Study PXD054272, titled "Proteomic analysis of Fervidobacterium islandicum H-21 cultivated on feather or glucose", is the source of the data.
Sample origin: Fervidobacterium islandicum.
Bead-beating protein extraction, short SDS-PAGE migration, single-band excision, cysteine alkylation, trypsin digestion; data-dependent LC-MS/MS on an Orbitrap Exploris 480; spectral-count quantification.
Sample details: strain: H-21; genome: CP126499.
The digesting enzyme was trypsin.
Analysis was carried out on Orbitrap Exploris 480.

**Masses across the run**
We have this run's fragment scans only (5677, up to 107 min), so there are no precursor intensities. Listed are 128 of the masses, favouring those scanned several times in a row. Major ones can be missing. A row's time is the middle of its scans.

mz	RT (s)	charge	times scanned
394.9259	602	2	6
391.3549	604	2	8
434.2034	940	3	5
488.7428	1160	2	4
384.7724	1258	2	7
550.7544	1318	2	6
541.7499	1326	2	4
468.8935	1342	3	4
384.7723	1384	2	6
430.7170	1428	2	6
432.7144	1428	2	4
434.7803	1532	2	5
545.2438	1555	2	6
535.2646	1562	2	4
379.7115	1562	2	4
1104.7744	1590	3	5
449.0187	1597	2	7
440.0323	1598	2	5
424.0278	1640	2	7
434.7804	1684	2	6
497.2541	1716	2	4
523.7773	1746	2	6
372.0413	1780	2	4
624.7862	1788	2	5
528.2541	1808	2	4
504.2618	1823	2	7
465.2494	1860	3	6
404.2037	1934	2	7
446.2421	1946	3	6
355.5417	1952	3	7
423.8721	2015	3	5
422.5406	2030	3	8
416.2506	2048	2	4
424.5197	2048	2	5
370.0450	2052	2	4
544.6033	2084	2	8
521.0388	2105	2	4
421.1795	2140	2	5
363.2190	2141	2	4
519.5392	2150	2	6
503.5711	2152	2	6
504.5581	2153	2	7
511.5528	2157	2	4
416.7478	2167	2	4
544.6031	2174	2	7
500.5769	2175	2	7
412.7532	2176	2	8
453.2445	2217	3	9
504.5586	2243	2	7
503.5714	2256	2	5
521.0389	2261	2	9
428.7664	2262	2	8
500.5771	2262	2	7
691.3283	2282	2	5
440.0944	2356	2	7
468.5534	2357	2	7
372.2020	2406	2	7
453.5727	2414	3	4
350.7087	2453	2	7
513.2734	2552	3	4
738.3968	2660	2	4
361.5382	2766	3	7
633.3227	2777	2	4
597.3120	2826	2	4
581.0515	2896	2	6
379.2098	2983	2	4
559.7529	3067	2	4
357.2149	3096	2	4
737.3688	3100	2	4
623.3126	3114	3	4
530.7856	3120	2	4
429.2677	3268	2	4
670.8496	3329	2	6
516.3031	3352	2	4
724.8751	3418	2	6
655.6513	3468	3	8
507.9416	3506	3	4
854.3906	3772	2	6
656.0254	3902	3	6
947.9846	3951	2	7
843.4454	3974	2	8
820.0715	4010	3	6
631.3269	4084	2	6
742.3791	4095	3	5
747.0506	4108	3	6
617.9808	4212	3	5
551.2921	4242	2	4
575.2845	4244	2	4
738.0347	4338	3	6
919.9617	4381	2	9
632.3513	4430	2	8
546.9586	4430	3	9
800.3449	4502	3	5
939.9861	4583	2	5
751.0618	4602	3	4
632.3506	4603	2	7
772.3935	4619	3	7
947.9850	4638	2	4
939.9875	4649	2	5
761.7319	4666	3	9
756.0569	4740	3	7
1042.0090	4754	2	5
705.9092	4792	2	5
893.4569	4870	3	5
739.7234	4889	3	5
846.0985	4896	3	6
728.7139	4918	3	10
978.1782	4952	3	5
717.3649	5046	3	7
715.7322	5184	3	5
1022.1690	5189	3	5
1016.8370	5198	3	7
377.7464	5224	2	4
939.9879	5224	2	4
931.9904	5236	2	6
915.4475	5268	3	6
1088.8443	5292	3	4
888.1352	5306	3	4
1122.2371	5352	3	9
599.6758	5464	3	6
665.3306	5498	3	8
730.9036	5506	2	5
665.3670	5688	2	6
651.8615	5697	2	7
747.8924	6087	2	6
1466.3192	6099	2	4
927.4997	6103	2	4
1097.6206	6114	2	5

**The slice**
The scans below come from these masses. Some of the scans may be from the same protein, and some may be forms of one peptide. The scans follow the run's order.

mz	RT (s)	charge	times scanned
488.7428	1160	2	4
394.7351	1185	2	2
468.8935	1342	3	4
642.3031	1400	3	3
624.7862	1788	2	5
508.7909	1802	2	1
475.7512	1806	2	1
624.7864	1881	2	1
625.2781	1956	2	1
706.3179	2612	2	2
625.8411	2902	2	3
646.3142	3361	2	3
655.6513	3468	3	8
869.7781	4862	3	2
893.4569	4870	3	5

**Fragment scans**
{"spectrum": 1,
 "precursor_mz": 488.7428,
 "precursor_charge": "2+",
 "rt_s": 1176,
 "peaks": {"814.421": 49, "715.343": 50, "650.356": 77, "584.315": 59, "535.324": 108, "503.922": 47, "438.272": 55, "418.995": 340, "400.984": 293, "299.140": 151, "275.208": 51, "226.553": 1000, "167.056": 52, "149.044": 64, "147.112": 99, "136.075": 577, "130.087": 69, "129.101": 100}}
Labelled peaks: 129.101 y1-H2O, 130.087 y1-NH3, 136.075 Y immonium, 147.112 y1, 275.208 y2, 299.140 a2, 438.272 y3, 535.324 y4, 650.356 y5
Rank 1: YYDPYKK
Confidence: secure, 99%
Source protein: S8 family serine peptidase (NA23_05775, A0AAI8CLQ9)

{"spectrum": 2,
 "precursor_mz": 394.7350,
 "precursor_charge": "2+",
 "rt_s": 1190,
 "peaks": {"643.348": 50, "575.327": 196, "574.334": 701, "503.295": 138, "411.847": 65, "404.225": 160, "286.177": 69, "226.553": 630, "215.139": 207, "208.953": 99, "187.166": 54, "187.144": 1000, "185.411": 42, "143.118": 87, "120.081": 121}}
Labelled peaks: 187.144 a2, 215.139 b2, 286.177 b3, 404.225 y4, 503.295 y5, 574.334 y6
Rank 1: TIAVGATR
Confidence: favoured, 75%
Source protein: S8 family serine peptidase (NA23_05775, A0AAI8CLQ9), if the peptide is right

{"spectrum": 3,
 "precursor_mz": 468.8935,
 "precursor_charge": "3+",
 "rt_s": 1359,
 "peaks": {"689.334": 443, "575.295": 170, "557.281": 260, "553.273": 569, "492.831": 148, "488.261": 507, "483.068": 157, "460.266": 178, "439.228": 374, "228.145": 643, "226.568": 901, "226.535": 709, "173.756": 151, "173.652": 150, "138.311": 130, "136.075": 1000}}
Labelled peaks: 136.075 Y immonium, 228.145 b2, 439.228 y3, 460.266 a4, 488.261 b4, 553.273 y4, 557.281 b5-H2O, 575.295 b5, 689.334 b6
Rank 1: RAPYSNYNYTR
Confidence: secure, 99%
Source protein: S8 family serine peptidase (NA23_05775, A0AAI8CLQ9)

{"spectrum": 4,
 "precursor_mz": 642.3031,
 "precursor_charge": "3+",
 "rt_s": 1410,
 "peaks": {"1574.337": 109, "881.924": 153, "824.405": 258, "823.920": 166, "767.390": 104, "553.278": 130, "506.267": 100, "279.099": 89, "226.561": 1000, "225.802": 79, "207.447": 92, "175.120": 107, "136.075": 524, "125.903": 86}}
Labelled peaks: 136.075 Y immonium, 175.120 y1, 279.099 b2, 553.278 y4, 823.920 y13 2+
Rank 1: YDNKRAPYSNYNYTR
Confidence: uncertain, 60%
Source protein: S8 family serine peptidase (NA23_05775, A0AAI8CLQ9), if the peptide is right

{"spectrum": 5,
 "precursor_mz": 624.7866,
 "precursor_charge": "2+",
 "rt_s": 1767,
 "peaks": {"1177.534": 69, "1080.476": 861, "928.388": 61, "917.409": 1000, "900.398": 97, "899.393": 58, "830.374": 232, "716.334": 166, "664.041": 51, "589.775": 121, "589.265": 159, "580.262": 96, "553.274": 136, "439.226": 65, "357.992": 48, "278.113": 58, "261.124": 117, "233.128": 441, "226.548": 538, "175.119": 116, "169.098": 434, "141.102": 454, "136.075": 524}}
Labelled peaks: 136.075 Y immonium, 141.102 a2, 169.098 b2, 175.119 y1, 233.128 int. PY-CO, 261.124 int. PY, 278.113 int. NY, 439.226 y3, 553.274 y4, 580.262 y9-H2O 2+, 589.265 y9 2+, 716.334 y5, 830.374 y6, 899.393 y7-H2O, 900.398 y7-NH3, 917.409 y7, 1080.476 y8, 1177.534 y9
Rank 1: APYSNYNYTR
Confidence: secure, 99%
Source protein: S8 family serine peptidase (NA23_05775, A0AAI8CLQ9)

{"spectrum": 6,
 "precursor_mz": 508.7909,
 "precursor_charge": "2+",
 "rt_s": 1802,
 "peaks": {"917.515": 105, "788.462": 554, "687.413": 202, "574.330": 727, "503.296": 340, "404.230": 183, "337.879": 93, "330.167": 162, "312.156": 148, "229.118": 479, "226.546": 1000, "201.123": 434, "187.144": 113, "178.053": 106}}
Labelled peaks: 201.123 a2, 229.118 b2, 312.156 b3-H2O, 330.167 b3, 404.230 y4, 503.296 y5, 574.330 y6, 687.413 y7, 788.462 y8, 917.515 y9
Rank 1: VETIAVGATR
Confidence: secure, 99%
Source protein: S8 family serine peptidase (NA23_05775, A0AAI8CLQ9)

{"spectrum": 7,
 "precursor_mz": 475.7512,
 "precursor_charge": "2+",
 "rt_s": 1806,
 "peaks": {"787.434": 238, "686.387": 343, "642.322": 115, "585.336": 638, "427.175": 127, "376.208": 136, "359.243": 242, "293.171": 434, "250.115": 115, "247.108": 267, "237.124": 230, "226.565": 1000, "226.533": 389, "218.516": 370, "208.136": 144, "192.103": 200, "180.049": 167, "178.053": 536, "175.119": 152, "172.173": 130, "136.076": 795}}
Labelled peaks: 136.076 Y immonium, 175.119 y1, 237.124 a2, 247.108 b2-H2O, 293.171 y5 2+, 359.243 y3, 585.336 y5, 686.387 y6, 787.434 y7
Rank 1: YTTPEAIR
Confidence: secure, 99%
Source protein: S8 family serine peptidase (NA23_05775, A0AAI8CLQ9)

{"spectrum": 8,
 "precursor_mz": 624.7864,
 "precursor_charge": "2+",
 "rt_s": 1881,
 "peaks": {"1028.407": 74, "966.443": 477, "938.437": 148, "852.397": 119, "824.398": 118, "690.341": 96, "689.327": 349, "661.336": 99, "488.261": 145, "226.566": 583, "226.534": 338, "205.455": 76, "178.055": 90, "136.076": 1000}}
Labelled peaks: 136.076 Y immonium, 488.261 b4, 689.327 b6, 852.397 b7, 966.443 b8
Rank 1: RAPYSNYNYT
Confidence: probable, 85%
Source protein: S8 family serine peptidase (NA23_05775, A0AAI8CLQ9)

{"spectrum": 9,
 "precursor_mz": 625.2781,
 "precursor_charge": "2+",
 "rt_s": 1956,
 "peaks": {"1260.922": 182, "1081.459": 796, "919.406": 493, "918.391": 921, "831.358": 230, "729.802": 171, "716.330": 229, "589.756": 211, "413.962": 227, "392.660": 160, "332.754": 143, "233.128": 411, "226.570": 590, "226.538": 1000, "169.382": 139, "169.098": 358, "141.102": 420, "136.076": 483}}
Relative to scan 5, the neutral mass is about 0.98 Da heavier. Shared peaks include that scan's b2 and y5. Moved by the same mass, divided by the ion's charge: scan 5's y6 to 831.358, y7 to 918.391, y8 to 1081.459, y9 2+ to 589.756.
Labelled peaks: 136.076 Y immonium, 141.102 a2, 169.098 b2, 589.756 y9 2+, 716.330 y5, 831.358 y6, 918.391 y7, 1081.459 y8
Rank 1: APYSN(deam)YNYTR
Confidence: secure, 98%
Source protein: S8 family serine peptidase (NA23_05775, A0AAI8CLQ9)

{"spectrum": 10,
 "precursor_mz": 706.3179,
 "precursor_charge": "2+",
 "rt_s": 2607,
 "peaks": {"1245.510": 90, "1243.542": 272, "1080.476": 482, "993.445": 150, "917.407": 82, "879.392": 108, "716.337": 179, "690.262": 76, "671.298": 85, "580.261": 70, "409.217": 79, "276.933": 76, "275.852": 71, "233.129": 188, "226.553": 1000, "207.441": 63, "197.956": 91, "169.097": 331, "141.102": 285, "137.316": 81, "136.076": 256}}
Relative to scan 5, this peptide measures about 163.06 Da heavier. Recurring here: that scan's b2. Shifted by that mass: that scan's y4 to 716.337 (y5 here), y5 to 879.392 (y6 here), y6 to 993.445 (y7 here), y7 to 1080.476 (y8 here), y8 to 1243.542 (y9 here).
Labelled peaks: 136.076 Y immonium, 141.102 a2, 169.097 b2, 716.337 y5, 879.392 y6, 993.445 y7, 1080.476 y8, 1243.542 y9
Rank 1: APYSNYNYTRY
Confidence: secure, 99%
Source protein: S8 family serine peptidase (NA23_05775, A0AAI8CLQ9)

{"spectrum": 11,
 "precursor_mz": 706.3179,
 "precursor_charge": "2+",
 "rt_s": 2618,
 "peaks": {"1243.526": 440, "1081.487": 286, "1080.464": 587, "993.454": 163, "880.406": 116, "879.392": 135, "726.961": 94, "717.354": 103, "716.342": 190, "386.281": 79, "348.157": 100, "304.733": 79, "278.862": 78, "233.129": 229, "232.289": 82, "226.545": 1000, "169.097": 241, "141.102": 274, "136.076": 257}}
The same precursor as scan 10 and at about the same time. Recurring here: scan 10's b2, y5, y6, y7, y8 and y9.
Labelled peaks: 136.076 Y immonium, 141.102 a2, 169.097 b2, 348.157 int. PYS, 716.342 y5, 879.392 y6, 993.454 y7, 1080.464 y8, 1243.526 y9
Rank 1: APYSNYNYTRY
Confidence: secure, 99%
Source protein: S8 family serine peptidase (NA23_05775, A0AAI8CLQ9)

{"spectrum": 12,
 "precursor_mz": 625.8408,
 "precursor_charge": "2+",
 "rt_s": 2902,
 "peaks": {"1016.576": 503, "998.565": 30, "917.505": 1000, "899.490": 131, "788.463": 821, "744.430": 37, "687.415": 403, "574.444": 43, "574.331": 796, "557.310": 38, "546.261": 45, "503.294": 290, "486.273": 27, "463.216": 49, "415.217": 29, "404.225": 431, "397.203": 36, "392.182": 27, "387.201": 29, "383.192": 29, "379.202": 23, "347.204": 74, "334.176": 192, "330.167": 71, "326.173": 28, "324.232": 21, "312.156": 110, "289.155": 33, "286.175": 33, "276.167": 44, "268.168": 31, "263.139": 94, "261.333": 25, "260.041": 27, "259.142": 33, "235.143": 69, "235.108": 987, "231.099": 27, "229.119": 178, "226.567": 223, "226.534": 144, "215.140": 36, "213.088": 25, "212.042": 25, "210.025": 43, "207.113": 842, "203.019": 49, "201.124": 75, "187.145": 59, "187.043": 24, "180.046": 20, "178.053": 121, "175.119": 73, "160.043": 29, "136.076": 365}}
Relative to scan 6, the neutral mass is about 234.10 Da heavier. Shared peaks include that scan's y4, y5, y6, y7, y8 and y9. Moved by the same mass: scan 6's b2 to 463.216 (b4 here).
Labelled peaks: 136.076 Y immonium, 175.119 y1, 187.145 int. TI-CO, 201.124 int. VE-CO, 207.113 a2, 213.088 int. ET-H2O, 215.140 int. TI, 229.119 int. VE, 231.099 int. ET, 235.108 b2, 235.143 int. YV-CO, 259.142 y2-NH3, 263.139 int. YV, 268.168 int. TIA-H2O, 276.167 y2, 286.175 int. TIA, 312.156 int. VET-H2O, 330.167 int. VET, 334.176 b3, 347.204 y3, 387.201 y4-NH3, 392.182 int. YVE, 404.225 y4, 415.217 int. ETIA, 463.216 b4, 503.294 y5, 546.261 b5-H2O, 557.310 y6-NH3, 574.331 y6, 687.415 y7, 788.463 y8, 899.490 y9-H2O, 917.505 y9, 998.565 y10-H2O, 1016.576 y10
Rank 1: AYVETIAVGATR
Confidence: secure, 99%
Source protein: S8 family serine peptidase (NA23_05775, A0AAI8CLQ9)

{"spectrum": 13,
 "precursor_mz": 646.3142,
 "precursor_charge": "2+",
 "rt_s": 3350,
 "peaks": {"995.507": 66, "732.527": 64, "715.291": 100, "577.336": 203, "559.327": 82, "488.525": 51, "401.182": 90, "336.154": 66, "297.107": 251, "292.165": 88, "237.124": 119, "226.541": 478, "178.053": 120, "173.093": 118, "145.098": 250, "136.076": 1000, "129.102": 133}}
Labelled peaks: 136.076 Y immonium, 145.098 a2, 173.093 b2, 292.165 int. YK, 297.107 y2, 336.154 b3, 559.327 b5-H2O, 577.336 b5, 715.291 y6, 995.507 b9
Rank 1: TAYKIPGYTYD
Confidence: favoured, 80%
Source protein: S8 family serine peptidase (NA23_05775, A0AAI8CLQ9), if the peptide is right

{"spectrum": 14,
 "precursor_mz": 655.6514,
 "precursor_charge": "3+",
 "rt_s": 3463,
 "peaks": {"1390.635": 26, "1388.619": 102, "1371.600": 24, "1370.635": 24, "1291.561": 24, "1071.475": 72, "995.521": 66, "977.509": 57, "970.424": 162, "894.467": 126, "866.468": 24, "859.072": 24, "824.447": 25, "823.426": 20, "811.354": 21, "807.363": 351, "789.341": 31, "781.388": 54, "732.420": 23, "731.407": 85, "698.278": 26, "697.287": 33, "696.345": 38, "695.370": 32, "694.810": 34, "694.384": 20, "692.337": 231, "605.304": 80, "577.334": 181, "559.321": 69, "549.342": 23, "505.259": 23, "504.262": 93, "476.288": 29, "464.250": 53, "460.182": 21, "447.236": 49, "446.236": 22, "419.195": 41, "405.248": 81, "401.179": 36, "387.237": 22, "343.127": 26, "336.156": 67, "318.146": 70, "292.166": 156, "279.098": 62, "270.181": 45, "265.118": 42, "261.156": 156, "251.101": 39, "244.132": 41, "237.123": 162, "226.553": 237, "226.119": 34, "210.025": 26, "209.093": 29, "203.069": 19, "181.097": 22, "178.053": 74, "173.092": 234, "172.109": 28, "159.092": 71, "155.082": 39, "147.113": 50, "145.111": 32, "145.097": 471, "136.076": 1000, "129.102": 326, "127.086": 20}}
Labelled peaks: 129.102 y1-H2O, 136.076 Y immonium, 145.097 a2, 147.113 y1, 155.082 b2-H2O, 159.092 W immonium, 173.092 b2, 237.123 int. YT-CO, 244.132 y2-NH3, 251.101 int. YD-CO, 261.156 y2, 265.118 int. YT, 279.098 int. YD, 292.166 int. YK, 318.146 b3-H2O, 336.156 b3, 405.248 int. YKI, 419.195 int. PGYT, 446.236 b4-H2O, 447.236 y3, 464.250 b4, 476.288 int. AYKI, 504.262 y4, 549.342 a5, 559.321 b5-H2O, 577.334 b5, 605.304 y5, 692.337 y6, 694.810 y12 2+, 697.287 int. PGYTYD, 731.407 b7, 807.363 y7, 894.467 b8, 970.424 y8, 977.509 b9-H2O, 995.521 b9, 1071.475 y9, 1291.561 y11, 1388.619 y12
Rank 1: TAYKIPGYTYDSTGWNK
Confidence: secure, 99%
Source protein: S8 family serine peptidase (NA23_05775, A0AAI8CLQ9)

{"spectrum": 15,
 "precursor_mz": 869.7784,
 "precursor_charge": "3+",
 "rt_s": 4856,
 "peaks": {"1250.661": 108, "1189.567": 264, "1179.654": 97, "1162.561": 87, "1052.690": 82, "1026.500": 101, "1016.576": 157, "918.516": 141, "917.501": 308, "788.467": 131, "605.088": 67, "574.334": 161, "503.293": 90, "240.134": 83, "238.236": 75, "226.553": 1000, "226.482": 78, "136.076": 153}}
Against scan 12, the neutral mass is about 1356.65 Da heavier. Recurring here: that scan's y5, y6, y8, y9 and y10.
Labelled peaks: 136.076 Y immonium, 240.134 int. PAA, 503.293 y5, 574.334 y6, 788.467 y8, 917.501 y9, 1016.576 y10, 1026.500 b10, 1179.654 y11, 1189.567 b11, 1250.661 y12
Rank 1: AGNENRPSLSYPAAYVETIAVGATR
Confidence: probable, 90%
Source protein: S8 family serine peptidase (NA23_05775, A0AAI8CLQ9)

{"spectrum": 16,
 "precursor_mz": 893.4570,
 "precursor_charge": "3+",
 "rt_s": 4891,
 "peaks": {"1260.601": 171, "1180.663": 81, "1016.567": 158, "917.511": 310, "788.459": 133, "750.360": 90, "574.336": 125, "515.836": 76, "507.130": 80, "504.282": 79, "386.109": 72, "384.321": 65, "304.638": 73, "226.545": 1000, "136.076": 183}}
Against scan 15, this peptide measures about 71.04 Da heavier. Recurring here: that scan's y6, y8, y9 and y10. Shifted by that mass: scan 15's b11 to 1260.601 (b12 here).
Labelled peaks: 136.076 Y immonium, 574.336 y6, 750.360 b15 2+, 788.459 y8, 917.511 y9, 1016.567 y10, 1260.601 b12
Rank 1: AAGNENRPSLSYPAAYVETIAVGATR
Confidence: uncertain, 60%
Source protein: S8 family serine peptidase (NA23_05775, A0AAI8CLQ9), if the peptide is right

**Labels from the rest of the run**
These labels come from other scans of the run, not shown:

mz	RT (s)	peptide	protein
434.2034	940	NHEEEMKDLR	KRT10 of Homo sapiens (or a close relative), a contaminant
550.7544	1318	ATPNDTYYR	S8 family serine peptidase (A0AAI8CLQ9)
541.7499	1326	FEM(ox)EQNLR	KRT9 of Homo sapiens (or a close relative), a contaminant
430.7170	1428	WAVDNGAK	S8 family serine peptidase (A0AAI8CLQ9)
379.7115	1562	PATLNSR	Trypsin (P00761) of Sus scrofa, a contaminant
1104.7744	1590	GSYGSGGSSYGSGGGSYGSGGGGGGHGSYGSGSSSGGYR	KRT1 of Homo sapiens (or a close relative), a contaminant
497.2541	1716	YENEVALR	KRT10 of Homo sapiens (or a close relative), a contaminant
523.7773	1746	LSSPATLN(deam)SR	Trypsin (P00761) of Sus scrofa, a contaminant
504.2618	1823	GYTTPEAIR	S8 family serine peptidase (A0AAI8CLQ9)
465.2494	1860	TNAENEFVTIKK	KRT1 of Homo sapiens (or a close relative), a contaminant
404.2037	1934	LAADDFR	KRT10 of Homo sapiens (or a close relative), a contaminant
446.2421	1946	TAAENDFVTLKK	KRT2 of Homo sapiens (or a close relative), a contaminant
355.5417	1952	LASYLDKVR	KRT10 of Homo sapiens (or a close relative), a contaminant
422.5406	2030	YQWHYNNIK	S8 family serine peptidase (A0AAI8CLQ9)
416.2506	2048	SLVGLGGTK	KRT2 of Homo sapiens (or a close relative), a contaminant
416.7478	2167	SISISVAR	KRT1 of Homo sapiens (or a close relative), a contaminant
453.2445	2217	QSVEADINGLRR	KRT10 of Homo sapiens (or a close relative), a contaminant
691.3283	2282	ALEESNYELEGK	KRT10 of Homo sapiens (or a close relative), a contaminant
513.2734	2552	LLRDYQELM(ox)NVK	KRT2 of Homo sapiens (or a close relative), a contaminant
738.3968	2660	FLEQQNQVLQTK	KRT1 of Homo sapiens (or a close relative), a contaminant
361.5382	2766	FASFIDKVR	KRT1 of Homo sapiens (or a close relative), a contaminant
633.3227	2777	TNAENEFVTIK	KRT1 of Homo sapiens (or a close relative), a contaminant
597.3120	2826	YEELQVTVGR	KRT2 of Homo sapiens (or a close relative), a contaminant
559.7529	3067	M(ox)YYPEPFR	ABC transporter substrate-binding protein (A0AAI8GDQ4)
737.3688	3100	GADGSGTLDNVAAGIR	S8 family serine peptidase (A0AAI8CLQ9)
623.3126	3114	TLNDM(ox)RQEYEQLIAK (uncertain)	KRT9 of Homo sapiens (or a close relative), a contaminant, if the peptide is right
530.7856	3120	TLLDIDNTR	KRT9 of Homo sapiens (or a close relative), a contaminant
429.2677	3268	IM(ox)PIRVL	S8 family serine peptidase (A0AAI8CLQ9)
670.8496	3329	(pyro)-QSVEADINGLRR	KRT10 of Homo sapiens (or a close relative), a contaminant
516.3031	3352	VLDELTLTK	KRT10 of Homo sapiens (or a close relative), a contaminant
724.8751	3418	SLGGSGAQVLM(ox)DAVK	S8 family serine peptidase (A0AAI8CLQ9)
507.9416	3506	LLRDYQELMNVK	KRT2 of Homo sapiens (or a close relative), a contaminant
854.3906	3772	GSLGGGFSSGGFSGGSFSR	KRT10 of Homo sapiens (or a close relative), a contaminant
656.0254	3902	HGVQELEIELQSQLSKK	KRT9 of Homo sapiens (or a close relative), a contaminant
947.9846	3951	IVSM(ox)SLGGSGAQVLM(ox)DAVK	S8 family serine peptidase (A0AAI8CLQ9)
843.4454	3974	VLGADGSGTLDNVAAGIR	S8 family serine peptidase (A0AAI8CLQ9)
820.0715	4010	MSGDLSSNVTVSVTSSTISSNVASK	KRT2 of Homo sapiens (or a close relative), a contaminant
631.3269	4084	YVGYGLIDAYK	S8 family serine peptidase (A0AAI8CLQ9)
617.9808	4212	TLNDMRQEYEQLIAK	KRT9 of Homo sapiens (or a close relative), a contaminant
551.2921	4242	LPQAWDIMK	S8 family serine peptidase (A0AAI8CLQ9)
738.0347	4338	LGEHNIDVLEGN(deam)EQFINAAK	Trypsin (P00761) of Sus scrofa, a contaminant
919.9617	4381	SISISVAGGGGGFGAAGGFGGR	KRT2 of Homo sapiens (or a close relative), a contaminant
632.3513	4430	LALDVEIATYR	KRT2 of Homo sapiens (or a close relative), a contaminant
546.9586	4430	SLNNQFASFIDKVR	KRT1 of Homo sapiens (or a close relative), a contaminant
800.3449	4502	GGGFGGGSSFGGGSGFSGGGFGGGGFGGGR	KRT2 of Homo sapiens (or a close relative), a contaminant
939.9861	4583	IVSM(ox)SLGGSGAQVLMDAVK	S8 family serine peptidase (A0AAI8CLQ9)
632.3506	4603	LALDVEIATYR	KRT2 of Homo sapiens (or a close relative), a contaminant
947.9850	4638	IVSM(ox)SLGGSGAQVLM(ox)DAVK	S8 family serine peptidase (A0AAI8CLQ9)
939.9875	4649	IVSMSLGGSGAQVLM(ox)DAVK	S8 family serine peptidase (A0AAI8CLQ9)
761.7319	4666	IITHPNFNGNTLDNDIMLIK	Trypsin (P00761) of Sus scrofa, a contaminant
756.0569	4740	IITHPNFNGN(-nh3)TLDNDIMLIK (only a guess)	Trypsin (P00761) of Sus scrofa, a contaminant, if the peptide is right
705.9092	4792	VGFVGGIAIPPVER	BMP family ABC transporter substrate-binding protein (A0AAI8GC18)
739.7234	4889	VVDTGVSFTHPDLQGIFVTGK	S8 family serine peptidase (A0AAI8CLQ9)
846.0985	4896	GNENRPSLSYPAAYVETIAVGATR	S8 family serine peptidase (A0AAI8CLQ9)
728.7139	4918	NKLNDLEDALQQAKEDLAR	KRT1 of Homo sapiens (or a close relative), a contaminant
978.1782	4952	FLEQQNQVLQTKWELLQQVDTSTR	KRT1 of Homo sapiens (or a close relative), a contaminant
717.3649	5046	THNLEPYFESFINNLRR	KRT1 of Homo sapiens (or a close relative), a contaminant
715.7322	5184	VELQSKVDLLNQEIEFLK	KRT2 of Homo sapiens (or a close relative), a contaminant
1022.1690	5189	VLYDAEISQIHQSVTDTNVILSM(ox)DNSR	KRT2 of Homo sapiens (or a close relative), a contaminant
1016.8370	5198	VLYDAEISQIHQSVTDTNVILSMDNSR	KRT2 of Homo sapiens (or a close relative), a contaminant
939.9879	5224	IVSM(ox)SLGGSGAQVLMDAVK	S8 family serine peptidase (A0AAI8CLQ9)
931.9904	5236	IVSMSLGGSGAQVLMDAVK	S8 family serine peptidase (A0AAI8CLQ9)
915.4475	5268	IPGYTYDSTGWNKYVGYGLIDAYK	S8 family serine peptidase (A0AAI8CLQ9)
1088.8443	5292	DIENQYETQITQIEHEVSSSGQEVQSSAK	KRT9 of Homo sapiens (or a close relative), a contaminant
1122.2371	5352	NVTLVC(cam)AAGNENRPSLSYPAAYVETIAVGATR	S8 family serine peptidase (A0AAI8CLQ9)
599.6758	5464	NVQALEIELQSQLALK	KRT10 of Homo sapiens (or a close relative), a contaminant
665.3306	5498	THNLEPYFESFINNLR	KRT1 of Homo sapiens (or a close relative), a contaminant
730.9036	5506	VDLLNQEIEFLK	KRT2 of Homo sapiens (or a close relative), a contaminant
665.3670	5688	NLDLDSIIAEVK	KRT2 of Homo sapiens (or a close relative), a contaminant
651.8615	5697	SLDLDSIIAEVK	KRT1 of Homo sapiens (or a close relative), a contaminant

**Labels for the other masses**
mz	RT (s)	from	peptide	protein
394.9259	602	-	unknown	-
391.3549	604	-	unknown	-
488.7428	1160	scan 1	YYDPYKK	S8 family serine peptidase (A0AAI8CLQ9)
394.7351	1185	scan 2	TIAVGATR (uncertain)	S8 family serine peptidase (A0AAI8CLQ9), if the peptide is right
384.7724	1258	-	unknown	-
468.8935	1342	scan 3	RAPYSNYNYTR	S8 family serine peptidase (A0AAI8CLQ9)
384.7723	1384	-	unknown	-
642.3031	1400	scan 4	YDNKRAPYSNYNYTR (uncertain)	S8 family serine peptidase (A0AAI8CLQ9), if the peptide is right
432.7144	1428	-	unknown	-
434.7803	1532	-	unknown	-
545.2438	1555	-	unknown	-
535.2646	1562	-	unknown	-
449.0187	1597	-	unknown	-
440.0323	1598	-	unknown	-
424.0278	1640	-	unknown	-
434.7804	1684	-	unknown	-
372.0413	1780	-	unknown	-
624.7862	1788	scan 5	APYSNYNYTR	S8 family serine peptidase (A0AAI8CLQ9)
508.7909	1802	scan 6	VETIAVGATR	S8 family serine peptidase (A0AAI8CLQ9)
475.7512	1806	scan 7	YTTPEAIR	S8 family serine peptidase (A0AAI8CLQ9)
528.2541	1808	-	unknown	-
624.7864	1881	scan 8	RAPYSNYNYT	S8 family serine peptidase (A0AAI8CLQ9)
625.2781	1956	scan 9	APYSN(deam)YNYTR	S8 family serine peptidase (A0AAI8CLQ9)
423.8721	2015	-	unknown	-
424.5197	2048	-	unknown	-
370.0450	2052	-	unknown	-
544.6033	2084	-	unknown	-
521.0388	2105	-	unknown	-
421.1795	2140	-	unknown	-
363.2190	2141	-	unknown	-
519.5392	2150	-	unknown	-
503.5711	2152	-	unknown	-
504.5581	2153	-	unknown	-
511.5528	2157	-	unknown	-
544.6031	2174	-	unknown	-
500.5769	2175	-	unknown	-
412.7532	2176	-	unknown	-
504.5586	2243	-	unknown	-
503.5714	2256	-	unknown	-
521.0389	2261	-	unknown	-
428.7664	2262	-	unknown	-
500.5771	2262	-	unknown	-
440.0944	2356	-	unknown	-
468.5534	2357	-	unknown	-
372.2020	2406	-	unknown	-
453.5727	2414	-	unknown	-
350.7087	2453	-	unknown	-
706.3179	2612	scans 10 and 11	APYSNYNYTRY	S8 family serine peptidase (A0AAI8CLQ9)
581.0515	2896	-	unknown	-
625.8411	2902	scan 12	AYVETIAVGATR	S8 family serine peptidase (A0AAI8CLQ9)
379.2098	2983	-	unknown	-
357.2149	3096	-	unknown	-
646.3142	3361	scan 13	TAYKIPGYTYD (uncertain)	S8 family serine peptidase (A0AAI8CLQ9), if the peptide is right
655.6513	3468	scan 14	TAYKIPGYTYDSTGWNK	S8 family serine peptidase (A0AAI8CLQ9)
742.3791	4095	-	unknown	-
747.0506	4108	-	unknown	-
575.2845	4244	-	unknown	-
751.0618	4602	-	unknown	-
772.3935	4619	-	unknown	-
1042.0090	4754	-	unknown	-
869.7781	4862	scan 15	AGNENRPSLSYPAAYVETIAVGATR	S8 family serine peptidase (A0AAI8CLQ9)
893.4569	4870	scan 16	AAGNENRPSLSYPAAYVETIAVGATR (uncertain)	S8 family serine peptidase (A0AAI8CLQ9), if the peptide is right
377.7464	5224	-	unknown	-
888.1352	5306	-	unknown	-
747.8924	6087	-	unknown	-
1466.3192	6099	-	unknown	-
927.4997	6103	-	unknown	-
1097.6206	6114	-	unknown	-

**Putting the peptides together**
- Scans 1, 3, 5, 6, 7, 8, 9, 10, 11, 12, 14 and 15: 10 peptides of S8 family serine peptidase (NA23_05775, A0AAI8CLQ9). These scans cover residues 282-306, 311-328, 395-402 and 408-424 of its 439 residues. Scans 2, 4, 13 and 16 may belong here too.